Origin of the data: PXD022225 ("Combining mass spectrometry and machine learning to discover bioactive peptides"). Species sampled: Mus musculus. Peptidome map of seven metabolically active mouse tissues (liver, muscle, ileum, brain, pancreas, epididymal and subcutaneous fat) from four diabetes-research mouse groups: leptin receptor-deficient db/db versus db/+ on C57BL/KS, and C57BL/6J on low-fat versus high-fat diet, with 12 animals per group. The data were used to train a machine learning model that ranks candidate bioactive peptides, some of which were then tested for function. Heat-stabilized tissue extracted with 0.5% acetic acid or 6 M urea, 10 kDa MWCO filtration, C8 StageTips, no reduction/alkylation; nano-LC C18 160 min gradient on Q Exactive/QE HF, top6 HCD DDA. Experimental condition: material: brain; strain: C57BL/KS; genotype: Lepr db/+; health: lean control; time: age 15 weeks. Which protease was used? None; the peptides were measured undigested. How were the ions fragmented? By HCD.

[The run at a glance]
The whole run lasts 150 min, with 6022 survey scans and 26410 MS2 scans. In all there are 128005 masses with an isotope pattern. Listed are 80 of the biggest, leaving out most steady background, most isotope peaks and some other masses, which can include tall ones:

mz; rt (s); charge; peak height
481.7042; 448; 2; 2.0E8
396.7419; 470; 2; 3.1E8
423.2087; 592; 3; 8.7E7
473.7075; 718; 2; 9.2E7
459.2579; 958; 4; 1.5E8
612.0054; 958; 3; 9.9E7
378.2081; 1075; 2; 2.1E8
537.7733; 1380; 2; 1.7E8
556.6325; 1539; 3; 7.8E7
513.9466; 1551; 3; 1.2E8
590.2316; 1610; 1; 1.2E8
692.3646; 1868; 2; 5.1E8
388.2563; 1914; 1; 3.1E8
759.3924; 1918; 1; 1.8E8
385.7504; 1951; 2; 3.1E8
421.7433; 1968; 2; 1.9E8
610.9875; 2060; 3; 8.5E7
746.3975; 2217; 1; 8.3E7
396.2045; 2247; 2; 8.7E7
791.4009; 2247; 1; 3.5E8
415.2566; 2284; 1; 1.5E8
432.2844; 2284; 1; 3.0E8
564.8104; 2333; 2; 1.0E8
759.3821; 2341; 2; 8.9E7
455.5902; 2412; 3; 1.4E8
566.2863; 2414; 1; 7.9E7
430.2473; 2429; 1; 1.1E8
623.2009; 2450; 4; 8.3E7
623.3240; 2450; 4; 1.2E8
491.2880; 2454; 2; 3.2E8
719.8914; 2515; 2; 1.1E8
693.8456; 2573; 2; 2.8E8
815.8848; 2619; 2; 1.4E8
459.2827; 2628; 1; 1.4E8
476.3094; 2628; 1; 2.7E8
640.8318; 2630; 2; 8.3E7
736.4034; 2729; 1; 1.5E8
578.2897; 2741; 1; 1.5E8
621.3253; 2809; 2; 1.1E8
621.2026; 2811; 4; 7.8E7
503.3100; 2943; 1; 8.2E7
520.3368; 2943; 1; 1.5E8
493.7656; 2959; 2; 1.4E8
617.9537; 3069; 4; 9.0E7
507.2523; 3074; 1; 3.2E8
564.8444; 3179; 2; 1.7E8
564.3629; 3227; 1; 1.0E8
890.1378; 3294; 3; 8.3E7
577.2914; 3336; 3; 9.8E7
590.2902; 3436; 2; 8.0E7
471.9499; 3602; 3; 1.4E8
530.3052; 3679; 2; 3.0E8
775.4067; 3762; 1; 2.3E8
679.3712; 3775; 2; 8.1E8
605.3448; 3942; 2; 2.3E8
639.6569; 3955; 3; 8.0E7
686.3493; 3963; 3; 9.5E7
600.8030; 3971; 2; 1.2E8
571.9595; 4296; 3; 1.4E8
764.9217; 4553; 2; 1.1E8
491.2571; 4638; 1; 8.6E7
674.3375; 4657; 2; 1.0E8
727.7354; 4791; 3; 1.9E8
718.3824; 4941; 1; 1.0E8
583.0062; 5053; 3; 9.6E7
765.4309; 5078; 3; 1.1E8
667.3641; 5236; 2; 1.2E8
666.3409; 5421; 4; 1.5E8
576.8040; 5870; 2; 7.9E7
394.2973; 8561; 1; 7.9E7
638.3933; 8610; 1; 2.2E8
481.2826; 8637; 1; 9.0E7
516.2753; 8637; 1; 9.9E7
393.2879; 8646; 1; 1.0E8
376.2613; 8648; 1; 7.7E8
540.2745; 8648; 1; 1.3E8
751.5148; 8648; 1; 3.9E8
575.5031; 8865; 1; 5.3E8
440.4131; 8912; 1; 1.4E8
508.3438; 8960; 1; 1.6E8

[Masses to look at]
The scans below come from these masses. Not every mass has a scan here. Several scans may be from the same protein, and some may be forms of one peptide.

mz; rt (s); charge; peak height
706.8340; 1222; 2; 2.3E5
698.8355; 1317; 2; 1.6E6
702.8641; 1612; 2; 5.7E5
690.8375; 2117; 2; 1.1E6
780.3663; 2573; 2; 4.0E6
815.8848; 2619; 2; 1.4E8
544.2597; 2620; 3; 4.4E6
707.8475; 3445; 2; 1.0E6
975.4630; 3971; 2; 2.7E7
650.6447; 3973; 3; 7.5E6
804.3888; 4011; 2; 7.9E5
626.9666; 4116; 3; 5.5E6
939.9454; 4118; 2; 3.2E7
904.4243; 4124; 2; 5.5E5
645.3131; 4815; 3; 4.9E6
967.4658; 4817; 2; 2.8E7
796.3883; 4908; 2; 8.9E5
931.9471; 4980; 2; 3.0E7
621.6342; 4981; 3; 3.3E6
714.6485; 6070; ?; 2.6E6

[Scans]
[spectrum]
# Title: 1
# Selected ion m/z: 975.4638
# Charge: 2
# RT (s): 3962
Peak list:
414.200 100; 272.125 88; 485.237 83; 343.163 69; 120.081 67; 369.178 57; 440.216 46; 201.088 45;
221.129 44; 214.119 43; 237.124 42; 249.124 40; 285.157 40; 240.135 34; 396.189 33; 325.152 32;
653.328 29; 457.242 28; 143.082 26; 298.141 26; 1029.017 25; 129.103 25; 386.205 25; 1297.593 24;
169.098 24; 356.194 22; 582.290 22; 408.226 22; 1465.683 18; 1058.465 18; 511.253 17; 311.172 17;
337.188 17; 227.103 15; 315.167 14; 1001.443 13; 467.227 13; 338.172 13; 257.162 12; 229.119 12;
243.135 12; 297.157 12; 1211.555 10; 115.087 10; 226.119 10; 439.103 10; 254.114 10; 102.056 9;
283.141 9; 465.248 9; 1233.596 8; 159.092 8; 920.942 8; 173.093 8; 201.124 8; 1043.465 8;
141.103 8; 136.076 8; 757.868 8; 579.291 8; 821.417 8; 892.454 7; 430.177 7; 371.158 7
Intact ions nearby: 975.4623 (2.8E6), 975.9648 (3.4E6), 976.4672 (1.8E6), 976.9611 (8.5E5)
Matched peaks:
102.056: immonium E
115.087: int(AA-CO)
120.081: immonium F
141.103: int(AP-CO)
143.082: int(AA)
169.098: int(AP)
173.093: a2
201.088: b2
214.119: int(AAA)
221.129: int(FT-CO)
226.119: int(AGP)
237.124: y2
240.135: int(AAP)
249.124: int(FT)
254.114: b3-H2O
272.125: b3
283.141: int(PGQ)
285.157: int(AAAA)
297.157: int(PAAG)
311.172: int(AAAP)
315.167: a4
325.152: b4-H2O
337.188: int(APAP)
338.172: y3
343.163: b4
386.205: a5
396.189: b5-H2O
408.226: int(PAPAA)
414.200: b5
430.177: int(PGQM(+15.99))
457.242: a6
465.248: int(PAPAAG)
467.227: b6-H2O
485.237: b6
582.290: b7
653.328: b8
821.417: b10
892.454: b11
1001.443: y9
1058.465: y10
1233.596: y13-CH4SO
1297.593: y13
1465.683: b17
Match: AEAAAAPAPAAGPGQM(+15.99)SFTFA [very high, 98%]
Protein: ATP synthase F(1) complex subunit delta, mitochondrial (Atp5f1d, Q9D3D9)

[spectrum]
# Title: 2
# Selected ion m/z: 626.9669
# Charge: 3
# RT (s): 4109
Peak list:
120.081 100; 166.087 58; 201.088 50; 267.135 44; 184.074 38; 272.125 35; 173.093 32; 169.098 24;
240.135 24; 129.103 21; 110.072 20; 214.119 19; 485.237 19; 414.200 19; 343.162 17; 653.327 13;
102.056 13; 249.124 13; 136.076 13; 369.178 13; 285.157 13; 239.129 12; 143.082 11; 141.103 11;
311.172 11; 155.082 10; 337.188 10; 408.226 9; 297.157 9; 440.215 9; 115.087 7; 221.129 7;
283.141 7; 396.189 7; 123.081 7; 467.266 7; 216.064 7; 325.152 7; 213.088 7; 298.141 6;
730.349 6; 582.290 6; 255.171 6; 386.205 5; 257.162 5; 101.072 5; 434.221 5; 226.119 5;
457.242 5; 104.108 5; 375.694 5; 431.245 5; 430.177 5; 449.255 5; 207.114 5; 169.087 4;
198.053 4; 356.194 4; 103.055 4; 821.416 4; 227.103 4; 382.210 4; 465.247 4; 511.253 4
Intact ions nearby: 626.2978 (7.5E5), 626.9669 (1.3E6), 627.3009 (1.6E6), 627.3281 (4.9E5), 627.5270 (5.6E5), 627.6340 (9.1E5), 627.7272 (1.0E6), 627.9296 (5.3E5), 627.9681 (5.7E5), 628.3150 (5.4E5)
Against scan 1, the neutral mass is about 71.03 Da lighter. The peaks in common include scan 1's b2, b3, b4, b5, b6, b7, b8 and b10. Shifted by that mass: scan 1's y2 to 166.087 (y1 here), y3 to 267.135 (y2 here).
Matched peaks:
101.072: immonium Q
102.056: immonium E
115.087: int(AA-CO)
120.081: immonium F
141.103: int(AP-CO)
143.082: int(AA)
155.082: int(GP)
166.087: y1
169.098: int(AP)
173.093: a2
201.088: b2
214.119: int(AAA)
226.119: int(AGP)
240.135: int(AAP)
249.124: y2-H2O
267.135: y2
272.125: b3
283.141: int(PGQ)
285.157: int(AAAA)
297.157: int(PAAG)
311.172: int(AAAP)
325.152: b4-H2O
337.188: int(APAP)
343.162: b4
386.205: a5
396.189: b5-H2O
408.226: int(PAPAA)
414.200: b5
430.177: int(PGQM(+15.99))
457.242: a6
465.247: int(PAPAAG)
485.237: b6
582.290: b7
653.327: b8
821.416: b10
Match: AEAAAAPAPAAGPGQM(+15.99)SFTF [very high, 98%]
Protein: ATP synthase F(1) complex subunit delta, mitochondrial (Atp5f1d, Q9D3D9)

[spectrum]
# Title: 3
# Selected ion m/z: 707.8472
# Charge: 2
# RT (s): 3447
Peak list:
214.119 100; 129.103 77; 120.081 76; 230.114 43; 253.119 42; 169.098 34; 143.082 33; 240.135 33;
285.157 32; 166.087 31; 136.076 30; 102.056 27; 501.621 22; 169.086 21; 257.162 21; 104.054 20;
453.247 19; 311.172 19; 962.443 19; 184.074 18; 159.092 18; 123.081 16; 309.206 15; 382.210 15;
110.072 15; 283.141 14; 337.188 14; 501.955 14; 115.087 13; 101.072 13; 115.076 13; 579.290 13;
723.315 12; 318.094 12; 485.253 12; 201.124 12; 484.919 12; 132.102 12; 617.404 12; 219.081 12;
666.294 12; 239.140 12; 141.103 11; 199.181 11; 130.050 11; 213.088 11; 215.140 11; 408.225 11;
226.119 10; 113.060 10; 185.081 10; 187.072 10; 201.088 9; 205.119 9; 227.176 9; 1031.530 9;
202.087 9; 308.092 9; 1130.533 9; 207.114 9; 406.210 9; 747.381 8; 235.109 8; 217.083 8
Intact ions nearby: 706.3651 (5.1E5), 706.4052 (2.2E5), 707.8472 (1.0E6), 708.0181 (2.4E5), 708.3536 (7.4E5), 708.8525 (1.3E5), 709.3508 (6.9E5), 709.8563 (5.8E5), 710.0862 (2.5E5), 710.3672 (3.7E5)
Matched peaks:
101.072: immonium Q
104.054: immonium M
115.087: a2
120.081: immonium F
143.082: b2
166.087: y1
214.119: b3
226.119: int(AGP)
235.109: y2-H2O
240.135: int(AAP)
253.119: y2
257.162: a4
283.141: int(PGQ)
285.157: b4
311.172: int(AAAP)
337.188: int(APAP)
382.210: b5
408.225: int(PAPAA)
453.247: b6
666.294: y6
723.315: y7
962.443: y10
1031.530: b13
1130.533: y12
Match: AAAAPAPAAGPGQMSF [very high, 99%]
Protein: ATP synthase F(1) complex subunit delta, mitochondrial (Atp5f1d, Q9D3D9)

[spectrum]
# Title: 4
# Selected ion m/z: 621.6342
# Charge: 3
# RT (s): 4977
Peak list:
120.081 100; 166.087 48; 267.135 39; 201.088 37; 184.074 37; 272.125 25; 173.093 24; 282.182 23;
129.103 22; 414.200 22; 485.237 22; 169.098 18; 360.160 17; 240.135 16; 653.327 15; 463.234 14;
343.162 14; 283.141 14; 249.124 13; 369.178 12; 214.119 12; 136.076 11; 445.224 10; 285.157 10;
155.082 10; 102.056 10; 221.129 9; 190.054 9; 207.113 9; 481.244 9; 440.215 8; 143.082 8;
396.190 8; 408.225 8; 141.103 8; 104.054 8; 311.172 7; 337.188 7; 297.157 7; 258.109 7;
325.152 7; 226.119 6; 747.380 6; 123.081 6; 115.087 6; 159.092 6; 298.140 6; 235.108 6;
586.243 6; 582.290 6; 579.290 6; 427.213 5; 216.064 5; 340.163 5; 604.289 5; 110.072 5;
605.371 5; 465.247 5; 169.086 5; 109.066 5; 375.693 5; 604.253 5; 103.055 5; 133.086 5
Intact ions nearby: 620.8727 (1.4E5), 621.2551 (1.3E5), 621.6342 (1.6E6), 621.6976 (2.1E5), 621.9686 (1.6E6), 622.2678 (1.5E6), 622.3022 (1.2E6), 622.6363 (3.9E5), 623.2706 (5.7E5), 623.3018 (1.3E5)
Relative to scan 2, this peptide measures about 16.00 Da lighter. The peaks in common include that scan's b3, b4, b5, b6, b7, b8, y1 and y2.
Matched peaks:
102.056: immonium E
104.054: immonium M
115.087: int(AA-CO)
120.081: immonium F
141.103: int(AP-CO)
143.082: int(AA)
155.082: int(GP)
166.087: y1
169.098: int(AP)
173.093: a2
201.088: b2
207.113: int(SF-CO)
214.119: int(AAA)
226.119: int(AGP)
235.108: int(SF)
240.135: int(AAP)
249.124: y2-H2O
267.135: y2
272.125: b3
283.141: int(PGQ)
285.157: int(AAAA)
297.157: int(PAAG)
311.172: int(AAAP)
325.152: b4-H2O
337.188: int(APAP)
340.163: int(GPGQ)
343.162: b4
396.190: b5-H2O
408.225: int(PAPAA)
414.200: b5
465.247: int(PAPAAG)
485.237: b6
582.290: b7
653.327: b8
Match: AEAAAAPAPAAGPGQMSFTF [high, 90%]
Protein: ATP synthase F(1) complex subunit delta, mitochondrial (Atp5f1d, Q9D3D9)

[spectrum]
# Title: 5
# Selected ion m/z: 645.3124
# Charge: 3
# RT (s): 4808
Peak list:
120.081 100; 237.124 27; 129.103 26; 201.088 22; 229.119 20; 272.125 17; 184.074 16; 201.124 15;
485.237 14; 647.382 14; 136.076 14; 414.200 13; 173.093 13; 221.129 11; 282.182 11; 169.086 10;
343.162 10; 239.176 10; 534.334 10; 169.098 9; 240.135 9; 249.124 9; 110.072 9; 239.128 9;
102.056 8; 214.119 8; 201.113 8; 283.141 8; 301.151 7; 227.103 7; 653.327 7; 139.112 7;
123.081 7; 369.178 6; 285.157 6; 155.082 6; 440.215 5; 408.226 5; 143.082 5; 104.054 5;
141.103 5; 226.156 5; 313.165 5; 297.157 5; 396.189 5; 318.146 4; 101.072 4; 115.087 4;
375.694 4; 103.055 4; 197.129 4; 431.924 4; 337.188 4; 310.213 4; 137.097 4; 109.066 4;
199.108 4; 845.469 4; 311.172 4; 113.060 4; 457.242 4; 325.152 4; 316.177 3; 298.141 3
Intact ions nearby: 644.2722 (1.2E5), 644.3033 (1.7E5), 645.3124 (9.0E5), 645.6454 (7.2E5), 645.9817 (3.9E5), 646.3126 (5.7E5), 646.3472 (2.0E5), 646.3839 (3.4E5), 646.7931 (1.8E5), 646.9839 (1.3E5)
Compared with scan 1, this peptide measures about 16.00 Da lighter. The peaks in common include scan 1's b2, b3, b4, b5, b6, b8 and y2.
Matched peaks:
101.072: immonium Q
102.056: immonium E
104.054: immonium M
120.081: immonium F
173.093: a2
201.088: b2
214.119: int(AAA)
237.124: y2
240.135: int(AAP)
272.125: b3
283.141: int(PGQ)
285.157: int(AAAA)
297.157: int(PAAG)
311.172: int(AAAP)
325.152: b4-H2O
337.188: int(APAP)
343.162: b4
396.189: b5-H2O
408.226: int(PAPAA)
414.200: b5
457.242: a6
485.237: b6
653.327: b8
Match: AEAAAAPAPAAGPGQMSFTFA [high, 90%]
Protein: ATP synthase F(1) complex subunit delta, mitochondrial (Atp5f1d, Q9D3D9)

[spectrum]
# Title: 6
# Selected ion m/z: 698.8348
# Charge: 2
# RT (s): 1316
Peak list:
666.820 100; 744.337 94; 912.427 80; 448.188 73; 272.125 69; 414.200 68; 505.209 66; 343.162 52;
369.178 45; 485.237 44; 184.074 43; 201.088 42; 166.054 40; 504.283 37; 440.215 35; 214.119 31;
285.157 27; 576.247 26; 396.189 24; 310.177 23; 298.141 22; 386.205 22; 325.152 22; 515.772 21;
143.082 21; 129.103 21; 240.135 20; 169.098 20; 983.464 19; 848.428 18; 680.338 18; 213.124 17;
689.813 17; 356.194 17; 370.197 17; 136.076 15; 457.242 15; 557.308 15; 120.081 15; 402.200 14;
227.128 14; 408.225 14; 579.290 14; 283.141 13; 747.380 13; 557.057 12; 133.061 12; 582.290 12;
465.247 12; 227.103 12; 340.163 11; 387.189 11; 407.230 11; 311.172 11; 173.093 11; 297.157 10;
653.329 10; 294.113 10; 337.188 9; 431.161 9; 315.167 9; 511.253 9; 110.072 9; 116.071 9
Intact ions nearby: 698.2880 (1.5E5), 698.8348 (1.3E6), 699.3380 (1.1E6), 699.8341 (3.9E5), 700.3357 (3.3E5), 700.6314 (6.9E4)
Compared with scan 2, the neutral mass is about 482.22 Da lighter. The peaks in common include scan 2's b2, b3, b4, b5, b6, b7 and b8.
Matched peaks:
143.082: int(AA)
166.054: y1
169.098: int(AP)
173.093: a2
201.088: b2
214.119: int(AAA)
240.135: int(AAP)
272.125: b3
283.141: int(PGQ)
285.157: int(AAAA)
294.113: y2
297.157: int(PAAG)
311.172: int(AAAP)
315.167: a4
325.152: b4-H2O
337.188: int(APAP)
340.163: int(GPGQ)
343.162: b4
386.205: a5
396.189: b5-H2O
408.225: int(PAPAA)
414.200: b5
431.161: y4-NH3
448.188: y4
457.242: a6
465.247: int(PAPAAG)
485.237: b6
505.209: y5
576.247: y6
582.290: b7
653.329: b8
680.338: y8-CH4SO
744.337: y8
848.428: y10-CH4SO
912.427: y10
983.464: y11
Match: AEAAAAPAPAAGPGQM(+15.99) [very high, 99%]
Protein: ATP synthase F(1) complex subunit delta, mitochondrial (Atp5f1d, Q9D3D9)

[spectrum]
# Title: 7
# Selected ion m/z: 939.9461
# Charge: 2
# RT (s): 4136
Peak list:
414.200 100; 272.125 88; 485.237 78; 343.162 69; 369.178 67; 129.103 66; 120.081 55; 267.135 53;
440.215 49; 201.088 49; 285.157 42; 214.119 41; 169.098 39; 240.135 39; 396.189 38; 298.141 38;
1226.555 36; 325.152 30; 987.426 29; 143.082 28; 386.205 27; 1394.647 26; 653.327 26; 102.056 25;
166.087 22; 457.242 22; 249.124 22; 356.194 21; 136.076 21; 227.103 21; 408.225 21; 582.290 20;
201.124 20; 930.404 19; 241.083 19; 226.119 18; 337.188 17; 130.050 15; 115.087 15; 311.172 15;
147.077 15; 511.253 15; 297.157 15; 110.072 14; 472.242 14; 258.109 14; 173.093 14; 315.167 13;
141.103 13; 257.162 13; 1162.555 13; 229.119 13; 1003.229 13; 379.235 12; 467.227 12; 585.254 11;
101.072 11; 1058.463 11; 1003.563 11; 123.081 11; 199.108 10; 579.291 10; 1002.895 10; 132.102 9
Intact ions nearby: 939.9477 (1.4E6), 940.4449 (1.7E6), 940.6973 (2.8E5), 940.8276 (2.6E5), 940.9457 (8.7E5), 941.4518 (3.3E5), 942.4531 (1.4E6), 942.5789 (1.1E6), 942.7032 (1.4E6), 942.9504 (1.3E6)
Same neutral mass as scan 2, in a different charge state and at about the same time. Recurring here: that scan's b3, b4, b5, b6, b7, b8, y1 and y2.
Matched peaks:
101.072: immonium Q
102.056: immonium E
115.087: int(AA-CO)
120.081: immonium F
141.103: int(AP-CO)
143.082: int(AA)
166.087: y1
169.098: int(AP)
173.093: a2
201.088: b2
214.119: int(AAA)
226.119: int(AGP)
240.135: int(AAP)
249.124: y2-H2O
267.135: y2
272.125: b3
285.157: int(AAAA)
297.157: int(PAAG)
311.172: int(AAAP)
315.167: a4
325.152: b4-H2O
337.188: int(APAP)
343.162: b4
386.205: a5
396.189: b5-H2O
408.225: int(PAPAA)
414.200: b5
457.242: a6
467.227: b6-H2O
485.237: b6
582.290: b7
653.327: b8
930.404: y8
987.426: y9
1058.463: y10
1162.555: y12-CH4SO
1226.555: y12
1394.647: y14
Match: AEAAAAPAPAAGPGQM(+15.99)SFTF [very high, 98%]
Protein: ATP synthase F(1) complex subunit delta, mitochondrial (Atp5f1d, Q9D3D9)

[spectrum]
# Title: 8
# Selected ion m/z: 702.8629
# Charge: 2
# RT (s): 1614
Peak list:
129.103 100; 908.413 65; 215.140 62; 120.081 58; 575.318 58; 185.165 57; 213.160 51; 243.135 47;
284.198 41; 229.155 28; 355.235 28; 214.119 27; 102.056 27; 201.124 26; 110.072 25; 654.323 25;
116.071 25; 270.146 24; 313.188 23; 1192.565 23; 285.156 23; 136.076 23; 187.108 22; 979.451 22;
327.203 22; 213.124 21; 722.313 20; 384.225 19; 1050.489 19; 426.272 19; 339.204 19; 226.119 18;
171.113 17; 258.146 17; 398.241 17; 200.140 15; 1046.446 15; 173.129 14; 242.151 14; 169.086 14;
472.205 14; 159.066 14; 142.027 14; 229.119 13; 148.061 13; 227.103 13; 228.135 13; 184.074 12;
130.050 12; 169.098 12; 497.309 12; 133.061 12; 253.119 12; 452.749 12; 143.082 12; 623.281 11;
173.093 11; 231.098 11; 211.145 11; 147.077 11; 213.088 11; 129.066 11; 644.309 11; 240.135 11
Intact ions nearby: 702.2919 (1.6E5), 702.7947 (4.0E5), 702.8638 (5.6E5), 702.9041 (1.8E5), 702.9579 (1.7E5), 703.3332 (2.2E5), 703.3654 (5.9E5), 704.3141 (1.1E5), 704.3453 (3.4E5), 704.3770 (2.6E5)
Matched peaks:
110.072: immonium H
169.098: y2-H2O
185.165: a2
187.108: y2
213.160: b2
214.119: int(AAA)
240.135: int(AAP)
242.151: int(VAA)
270.146: int(APT)
284.198: b3
285.156: int(AAAA)
313.188: int(VAAA)
355.235: b4
426.272: b5
497.309: b6
623.281: y6
908.413: y9
979.451: y10
1050.489: y11
1192.565: y13
Match: IVAAAAPTSPDHSPA [very high, 99%]
Protein: Voltage-dependent calcium channel beta subunit-associated regulatory protein (Cbarp, Q66L44)

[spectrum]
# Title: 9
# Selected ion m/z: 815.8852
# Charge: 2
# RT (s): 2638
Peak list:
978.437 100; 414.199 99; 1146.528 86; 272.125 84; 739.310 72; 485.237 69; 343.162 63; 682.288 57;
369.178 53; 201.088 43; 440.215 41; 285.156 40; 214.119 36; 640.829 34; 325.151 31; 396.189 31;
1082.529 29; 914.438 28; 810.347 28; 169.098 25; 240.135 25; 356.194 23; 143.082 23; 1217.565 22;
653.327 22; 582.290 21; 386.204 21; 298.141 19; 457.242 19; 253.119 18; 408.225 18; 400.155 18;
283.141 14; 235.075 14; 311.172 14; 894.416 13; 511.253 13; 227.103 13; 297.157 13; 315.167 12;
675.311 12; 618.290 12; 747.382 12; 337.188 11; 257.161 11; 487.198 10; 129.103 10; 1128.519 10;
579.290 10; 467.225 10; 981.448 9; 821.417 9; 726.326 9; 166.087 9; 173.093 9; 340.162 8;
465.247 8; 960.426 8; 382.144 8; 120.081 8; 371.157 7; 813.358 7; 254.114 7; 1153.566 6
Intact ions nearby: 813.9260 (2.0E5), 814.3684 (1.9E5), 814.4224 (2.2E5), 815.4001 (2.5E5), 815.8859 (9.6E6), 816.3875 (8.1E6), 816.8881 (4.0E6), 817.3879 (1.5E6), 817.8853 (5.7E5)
Against scan 6, this peptide measures about 234.10 Da heavier. The peaks in common include that scan's b2, b3, b4, b5, b6, b7 and b8. Shifted by that mass: scan 6's y1 to 400.155 (y3 here), y4 to 682.288 (y6 here), y5 to 739.310 (y7 here), y6 to 810.347 (y8 here), y8 to 978.437 (y10 here).
Matched peaks:
120.081: immonium F
143.082: int(AA)
166.087: y1
169.098: int(AP)
173.093: a2
201.088: b2
214.119: int(AAA)
235.075: int(M(+15.99)S)
240.135: int(AAP)
253.119: y2
254.114: b3-H2O
272.125: b3
283.141: int(PGQ)
285.156: int(AAAA)
297.157: int(PAAG)
311.172: int(AAAP)
315.167: a4
325.151: b4-H2O
337.188: int(APAP)
340.162: int(GPGQ)
343.162: b4
382.144: y3-H2O
386.204: a5
396.189: b5-H2O
400.155: y3
408.225: int(PAPAA)
414.199: b5
457.242: a6
465.247: int(PAPAAG)
467.225: b6-H2O
485.237: b6
582.290: b7
618.290: y6-CH4SO
653.327: b8
675.311: y7-CH4SO
682.288: y6
739.310: y7
810.347: y8
821.417: b10
914.438: y10-CH4SO
960.426: y10-H2O
978.437: y10
1082.529: y12-CH4SO
1128.519: y12-H2O
1146.528: y12
1153.566: y13-CH4SO
1217.565: y13
Match: AEAAAAPAPAAGPGQM(+15.99)SF [very high, 99%]
Protein: ATP synthase F(1) complex subunit delta, mitochondrial (Atp5f1d, Q9D3D9)

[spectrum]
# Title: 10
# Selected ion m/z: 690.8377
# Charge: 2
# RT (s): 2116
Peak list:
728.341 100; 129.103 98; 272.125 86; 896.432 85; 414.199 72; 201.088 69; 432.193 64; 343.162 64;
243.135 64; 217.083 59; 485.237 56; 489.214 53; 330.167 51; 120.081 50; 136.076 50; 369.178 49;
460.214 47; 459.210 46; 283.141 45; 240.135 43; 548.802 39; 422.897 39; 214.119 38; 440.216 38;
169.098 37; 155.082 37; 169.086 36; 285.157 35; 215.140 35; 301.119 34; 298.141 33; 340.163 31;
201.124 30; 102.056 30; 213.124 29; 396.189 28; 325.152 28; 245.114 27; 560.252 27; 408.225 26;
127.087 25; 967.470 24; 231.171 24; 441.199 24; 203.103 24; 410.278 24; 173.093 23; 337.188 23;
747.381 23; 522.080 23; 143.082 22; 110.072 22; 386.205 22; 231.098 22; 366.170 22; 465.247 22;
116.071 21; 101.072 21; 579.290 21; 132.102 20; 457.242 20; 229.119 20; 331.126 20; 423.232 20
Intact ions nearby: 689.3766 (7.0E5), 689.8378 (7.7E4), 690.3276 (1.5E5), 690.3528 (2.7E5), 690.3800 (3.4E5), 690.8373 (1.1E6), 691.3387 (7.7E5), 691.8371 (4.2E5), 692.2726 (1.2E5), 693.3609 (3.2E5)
Relative to scan 6, the neutral mass is about 15.99 Da lighter. The peaks in common include that scan's b2, b3, b4, b5 and b6. Shifted by that mass: scan 6's y4 to 432.193, y5 to 489.214, y6 to 560.252, y8 to 728.341, y10 to 896.432.
Matched peaks:
101.072: immonium Q
102.056: immonium E
173.093: a2
201.088: b2
214.119: int(AAA)
240.135: int(AAP)
272.125: b3
283.141: int(PGQ)
285.157: int(AAAA)
325.152: b4-H2O
337.188: int(APAP)
340.163: int(GPGQ)
343.162: b4
386.205: a5
396.189: b5-H2O
408.225: int(PAPAA)
414.199: b5
432.193: y4
457.242: a6
465.247: int(PAPAAG)
485.237: b6
489.214: y5
560.252: y6
728.341: y8
896.432: y10
967.470: y11
Match: AEAAAAPAPAAGPGQM [very high, 99%]
Protein: ATP synthase F(1) complex subunit delta, mitochondrial (Atp5f1d, Q9D3D9)

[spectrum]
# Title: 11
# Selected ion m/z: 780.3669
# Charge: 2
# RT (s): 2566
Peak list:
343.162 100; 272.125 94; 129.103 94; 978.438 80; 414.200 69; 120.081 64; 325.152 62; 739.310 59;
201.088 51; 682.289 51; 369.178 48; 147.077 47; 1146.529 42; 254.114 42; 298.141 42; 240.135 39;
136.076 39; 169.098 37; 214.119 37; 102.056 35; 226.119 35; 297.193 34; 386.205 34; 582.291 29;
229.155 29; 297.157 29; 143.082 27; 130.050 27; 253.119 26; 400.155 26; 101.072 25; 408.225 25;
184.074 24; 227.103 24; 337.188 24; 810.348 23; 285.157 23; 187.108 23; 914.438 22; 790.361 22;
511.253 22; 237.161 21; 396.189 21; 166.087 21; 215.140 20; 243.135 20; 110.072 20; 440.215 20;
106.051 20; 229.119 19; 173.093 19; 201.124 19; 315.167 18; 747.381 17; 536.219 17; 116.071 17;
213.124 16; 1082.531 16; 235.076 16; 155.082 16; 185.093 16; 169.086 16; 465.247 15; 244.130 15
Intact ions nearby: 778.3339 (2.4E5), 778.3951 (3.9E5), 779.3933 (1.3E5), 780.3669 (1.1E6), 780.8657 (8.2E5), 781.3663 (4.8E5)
Against scan 9, this peptide measures about 71.04 Da lighter. Shared peaks include that scan's y1, y2, y3, y6, y7, y8, y10 and y12. Shifted by that mass: scan 9's b3 to 201.088 (b2 here), b4 to 272.125 (b3 here), b5 to 343.162 (b4 here), b6 to 414.200 (b5 here), b7 to 511.253 (b6 here).
Matched peaks:
101.072: immonium Q
102.056: a1
120.081: immonium F
143.082: int(AA)
155.082: int(GP)
166.087: y1
169.098: int(AP)
173.093: a2
201.088: b2
214.119: int(AAA)
226.119: int(AGP)
235.076: int(M(+15.99)S)
240.135: int(AAP)
244.130: a3
253.119: y2
254.114: b3-H2O
272.125: b3
285.157: int(AAAA)
297.157: int(PAAG)
315.167: a4
325.152: b4-H2O
337.188: int(APAP)
343.162: b4
386.205: a5
396.189: b5-H2O
400.155: y3
408.225: int(PAPAA)
414.200: b5
465.247: int(PAPAAG)
511.253: b6
582.291: b7
682.289: y6
739.310: y7
810.348: y8
914.438: y10-CH4SO
978.438: y10
1082.531: y12-CH4SO
1146.529: y12
Match: EAAAAPAPAAGPGQM(+15.99)SF [very high, 99%]
Protein: ATP synthase F(1) complex subunit delta, mitochondrial (Atp5f1d, Q9D3D9)

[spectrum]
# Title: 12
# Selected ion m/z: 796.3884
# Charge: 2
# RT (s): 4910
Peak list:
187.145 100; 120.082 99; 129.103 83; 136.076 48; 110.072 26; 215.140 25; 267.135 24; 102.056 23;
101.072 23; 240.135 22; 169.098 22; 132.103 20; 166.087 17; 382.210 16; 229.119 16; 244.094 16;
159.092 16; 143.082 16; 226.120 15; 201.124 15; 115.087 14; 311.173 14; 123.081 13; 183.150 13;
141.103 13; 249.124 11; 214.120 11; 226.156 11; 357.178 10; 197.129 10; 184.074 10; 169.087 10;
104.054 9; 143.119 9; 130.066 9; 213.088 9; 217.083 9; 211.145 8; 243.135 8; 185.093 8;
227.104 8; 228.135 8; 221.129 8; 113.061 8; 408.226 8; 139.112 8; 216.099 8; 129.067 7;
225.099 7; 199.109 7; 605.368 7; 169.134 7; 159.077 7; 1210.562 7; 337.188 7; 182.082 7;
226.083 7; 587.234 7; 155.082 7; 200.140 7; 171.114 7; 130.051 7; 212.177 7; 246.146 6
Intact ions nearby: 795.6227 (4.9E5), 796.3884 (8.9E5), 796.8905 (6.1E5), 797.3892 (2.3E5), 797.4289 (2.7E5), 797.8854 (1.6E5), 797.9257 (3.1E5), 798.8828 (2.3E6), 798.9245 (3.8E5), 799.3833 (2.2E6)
Against scan 4, the neutral mass is about 271.12 Da lighter. Shared peaks include that scan's y1 and y2. Shifted by that mass: that scan's b5 to 143.082 (b2 here), b6 to 214.120 (b3 here), b7 to 311.173 (b4 here), b8 to 382.210 (b5 here).
Matched peaks:
101.072: immonium Q
104.054: immonium M
115.087: a2
120.082: immonium F
143.082: b2
166.087: y1
214.120: b3
226.120: int(AGP)
240.135: int(AAP)
249.124: y2-H2O
267.135: y2
311.173: b4
337.188: int(APAP)
382.210: b5
408.226: int(PAPAA)
1210.562: y12
Match: AAAPAPAAGPGQMSFTF [high, 90%]
Protein: ATP synthase F(1) complex subunit delta, mitochondrial (Atp5f1d, Q9D3D9)

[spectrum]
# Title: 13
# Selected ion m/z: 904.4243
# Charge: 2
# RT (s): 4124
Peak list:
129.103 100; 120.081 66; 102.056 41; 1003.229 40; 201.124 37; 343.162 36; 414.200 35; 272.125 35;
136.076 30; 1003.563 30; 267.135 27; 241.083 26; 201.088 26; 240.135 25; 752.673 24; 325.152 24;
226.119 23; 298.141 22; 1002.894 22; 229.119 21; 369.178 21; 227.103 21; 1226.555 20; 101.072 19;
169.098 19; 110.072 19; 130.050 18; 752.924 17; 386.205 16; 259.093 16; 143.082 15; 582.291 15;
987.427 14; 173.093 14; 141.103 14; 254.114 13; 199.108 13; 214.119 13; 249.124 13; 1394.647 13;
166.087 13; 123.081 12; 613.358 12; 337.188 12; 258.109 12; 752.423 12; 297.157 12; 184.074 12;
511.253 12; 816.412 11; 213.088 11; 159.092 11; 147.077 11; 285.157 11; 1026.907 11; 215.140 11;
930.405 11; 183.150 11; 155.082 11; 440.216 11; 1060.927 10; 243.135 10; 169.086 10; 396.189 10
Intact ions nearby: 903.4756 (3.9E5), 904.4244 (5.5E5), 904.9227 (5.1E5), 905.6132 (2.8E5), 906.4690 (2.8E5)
Relative to scan 7, the neutral mass is about 71.04 Da lighter. Shared peaks include that scan's y1, y2, y8, y9 and y12. Moved by the same mass: scan 7's b3 to 201.088 (b2 here), b4 to 272.125 (b3 here), b5 to 343.162 (b4 here), b6 to 414.200 (b5 here), b7 to 511.253 (b6 here).
Matched peaks:
101.072: immonium Q
102.056: a1
120.081: immonium F
166.087: y1
173.093: a2
201.088: b2
214.119: int(AAA)
226.119: int(AGP)
240.135: int(AAP)
249.124: y2-H2O
254.114: b3-H2O
267.135: y2
272.125: b3
285.157: int(AAAA)
297.157: int(PAAG)
325.152: b4-H2O
337.188: int(APAP)
343.162: b4
386.205: a5
396.189: b5-H2O
414.200: b5
511.253: b6
582.291: b7
930.405: y8
987.427: y9
1226.555: y12
1394.647: b16
Match: EAAAAPAPAAGPGQM(+15.99)SFTF [very high, 98%]
Protein: ATP synthase F(1) complex subunit delta, mitochondrial (Atp5f1d, Q9D3D9)

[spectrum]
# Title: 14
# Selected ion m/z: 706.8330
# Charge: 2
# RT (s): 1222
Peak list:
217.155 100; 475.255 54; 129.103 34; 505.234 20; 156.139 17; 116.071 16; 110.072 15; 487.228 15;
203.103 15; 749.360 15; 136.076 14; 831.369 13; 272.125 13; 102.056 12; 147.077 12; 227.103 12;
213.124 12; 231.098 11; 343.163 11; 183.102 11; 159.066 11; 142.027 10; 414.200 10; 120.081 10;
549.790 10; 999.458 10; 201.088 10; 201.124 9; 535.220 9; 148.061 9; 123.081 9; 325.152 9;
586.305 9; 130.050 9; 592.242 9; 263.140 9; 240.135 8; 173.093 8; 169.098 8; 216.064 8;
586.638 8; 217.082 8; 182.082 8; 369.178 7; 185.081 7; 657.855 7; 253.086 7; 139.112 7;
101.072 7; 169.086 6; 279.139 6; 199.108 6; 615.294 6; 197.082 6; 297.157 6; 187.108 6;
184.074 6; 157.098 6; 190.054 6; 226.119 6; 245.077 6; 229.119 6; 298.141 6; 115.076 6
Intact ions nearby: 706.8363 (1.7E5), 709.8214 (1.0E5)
Relative to scan 11, this peptide measures about 147.07 Da lighter. Shared peaks include scan 11's b2, b3, b4 and b5. Shifted by that mass: scan 11's y3 to 253.086 (y2 here), y6 to 535.220 (y5 here), y7 to 592.242 (y6 here), y10 to 831.369 (y9 here), y12 to 999.458 (y11 here).
Matched peaks:
101.072: immonium Q
102.056: a1
173.093: a2
201.088: b2
253.086: y2
272.125: b3
325.152: b4-H2O
343.163: b4
414.200: b5
535.220: y5
592.242: y6
831.369: y9
999.458: y11
Match: EAAAAPAPAAGPGQM(+15.99)S [very high, 99%]
Protein: ATP synthase F(1) complex subunit delta, mitochondrial (Atp5f1d, Q9D3D9)

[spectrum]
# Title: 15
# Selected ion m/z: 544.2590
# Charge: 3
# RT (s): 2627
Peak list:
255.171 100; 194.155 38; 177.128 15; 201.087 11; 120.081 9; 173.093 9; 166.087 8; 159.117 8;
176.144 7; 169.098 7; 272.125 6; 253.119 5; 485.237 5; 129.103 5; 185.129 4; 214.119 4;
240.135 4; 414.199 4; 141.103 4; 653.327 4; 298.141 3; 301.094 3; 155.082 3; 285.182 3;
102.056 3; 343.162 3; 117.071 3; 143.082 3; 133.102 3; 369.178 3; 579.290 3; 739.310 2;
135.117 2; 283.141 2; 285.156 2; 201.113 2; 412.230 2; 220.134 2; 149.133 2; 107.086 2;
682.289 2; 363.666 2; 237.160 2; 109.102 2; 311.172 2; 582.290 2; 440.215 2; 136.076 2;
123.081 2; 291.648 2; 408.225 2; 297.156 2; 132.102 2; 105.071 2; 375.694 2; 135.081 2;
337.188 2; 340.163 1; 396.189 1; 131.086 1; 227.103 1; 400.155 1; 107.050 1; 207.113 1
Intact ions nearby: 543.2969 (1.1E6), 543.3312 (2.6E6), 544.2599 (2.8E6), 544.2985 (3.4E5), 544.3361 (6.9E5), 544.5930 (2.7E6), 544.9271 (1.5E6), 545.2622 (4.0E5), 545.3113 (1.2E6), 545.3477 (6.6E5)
Same neutral mass as scan 9, at another charge and at about the same time. Shared peaks include scan 9's b6, b7, b8, y1, y2, y3, y6 and y7.
Matched peaks:
102.056: immonium E
120.081: immonium F
166.087: y1
173.093: a2
201.087: b2
214.119: int(AAA)
240.135: int(AAP)
253.119: y2
272.125: b3
283.141: int(PGQ)
285.156: int(AAAA)
297.156: int(PAAG)
311.172: int(AAAP)
337.188: int(APAP)
340.163: int(GPGQ)
343.162: b4
396.189: b5-H2O
400.155: y3
408.225: int(PAPAA)
414.199: b5
485.237: b6
582.290: b7
653.327: b8
682.289: y6
739.310: y7
Match: AEAAAAPAPAAGPGQM(+15.99)SF [very high, 99%]
Protein: ATP synthase F(1) complex subunit delta, mitochondrial (Atp5f1d, Q9D3D9)

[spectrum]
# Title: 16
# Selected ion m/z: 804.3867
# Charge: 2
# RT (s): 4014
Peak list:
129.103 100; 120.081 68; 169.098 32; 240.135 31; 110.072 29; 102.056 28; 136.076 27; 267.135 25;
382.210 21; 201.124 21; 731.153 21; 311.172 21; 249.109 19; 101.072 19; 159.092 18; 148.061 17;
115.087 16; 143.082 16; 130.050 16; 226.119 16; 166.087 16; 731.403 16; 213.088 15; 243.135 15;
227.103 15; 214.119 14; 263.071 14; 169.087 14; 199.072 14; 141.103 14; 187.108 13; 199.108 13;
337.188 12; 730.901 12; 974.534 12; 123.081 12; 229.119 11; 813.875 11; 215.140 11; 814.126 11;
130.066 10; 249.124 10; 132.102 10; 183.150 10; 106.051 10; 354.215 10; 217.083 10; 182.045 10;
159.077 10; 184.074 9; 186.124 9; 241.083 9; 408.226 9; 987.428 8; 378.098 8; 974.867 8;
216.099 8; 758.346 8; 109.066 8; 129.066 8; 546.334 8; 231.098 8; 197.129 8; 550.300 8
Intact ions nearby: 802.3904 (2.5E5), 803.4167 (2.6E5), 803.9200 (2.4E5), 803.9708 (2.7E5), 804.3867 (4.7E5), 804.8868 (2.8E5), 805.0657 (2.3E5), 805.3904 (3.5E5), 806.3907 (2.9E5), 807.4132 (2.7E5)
Relative to scan 12, this peptide measures about 16.00 Da heavier. Recurring here: scan 12's b2, b3, b4, b5, y1 and y2.
Matched peaks:
101.072: immonium Q
115.087: a2
120.081: immonium F
143.082: b2
166.087: y1
186.124: a3
214.119: b3
226.119: int(AGP)
240.135: int(AAP)
249.124: y2-H2O
267.135: y2
311.172: b4
337.188: int(APAP)
354.215: a5
382.210: b5
408.226: int(PAPAA)
550.300: b7
987.428: y9
Match: AAAPAPAAGPGQM(+15.99)SFTF [very high, 98%]
Protein: ATP synthase F(1) complex subunit delta, mitochondrial (Atp5f1d, Q9D3D9)

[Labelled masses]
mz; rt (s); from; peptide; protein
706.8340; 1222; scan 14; EAAAAPAPAAGPGQM(+15.99)S; Atp5f1d
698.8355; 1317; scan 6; AEAAAAPAPAAGPGQM(+15.99); Atp5f1d
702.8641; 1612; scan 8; IVAAAAPTSPDHSPA; Cbarp
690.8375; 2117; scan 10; AEAAAAPAPAAGPGQM; Atp5f1d
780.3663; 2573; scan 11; EAAAAPAPAAGPGQM(+15.99)SF; Atp5f1d
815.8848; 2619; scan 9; AEAAAAPAPAAGPGQM(+15.99)SF; Atp5f1d
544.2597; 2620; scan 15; AEAAAAPAPAAGPGQM(+15.99)SF; Atp5f1d
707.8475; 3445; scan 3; AAAAPAPAAGPGQMSF; Atp5f1d
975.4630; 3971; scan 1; AEAAAAPAPAAGPGQM(+15.99)SFTFA; Atp5f1d
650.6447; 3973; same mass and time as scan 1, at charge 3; AEAAAAPAPAAGPGQM(+15.99)SFTFA; Atp5f1d
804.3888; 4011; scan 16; AAAPAPAAGPGQM(+15.99)SFTF; Atp5f1d
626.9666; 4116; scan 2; AEAAAAPAPAAGPGQM(+15.99)SFTF; Atp5f1d
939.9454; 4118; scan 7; AEAAAAPAPAAGPGQM(+15.99)SFTF; Atp5f1d
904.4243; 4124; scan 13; EAAAAPAPAAGPGQM(+15.99)SFTF; Atp5f1d
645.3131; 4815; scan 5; AEAAAAPAPAAGPGQMSFTFA; Atp5f1d
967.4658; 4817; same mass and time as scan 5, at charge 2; AEAAAAPAPAAGPGQMSFTFA; Atp5f1d
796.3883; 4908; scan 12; AAAPAPAAGPGQMSFTF; Atp5f1d
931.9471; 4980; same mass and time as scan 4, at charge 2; AEAAAAPAPAAGPGQMSFTF; Atp5f1d
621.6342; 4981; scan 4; AEAAAAPAPAAGPGQMSFTF; Atp5f1d
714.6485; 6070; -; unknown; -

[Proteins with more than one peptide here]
- Scans 1, 2, 3, 4, 5, 6, 7, 9, 10, 11, 12, 13, 14, 15 and 16: 9 peptides of ATP synthase F(1) complex subunit delta, mitochondrial (Atp5f1d, Q9D3D9). These scans cover residues 23-43 of its 168 residues.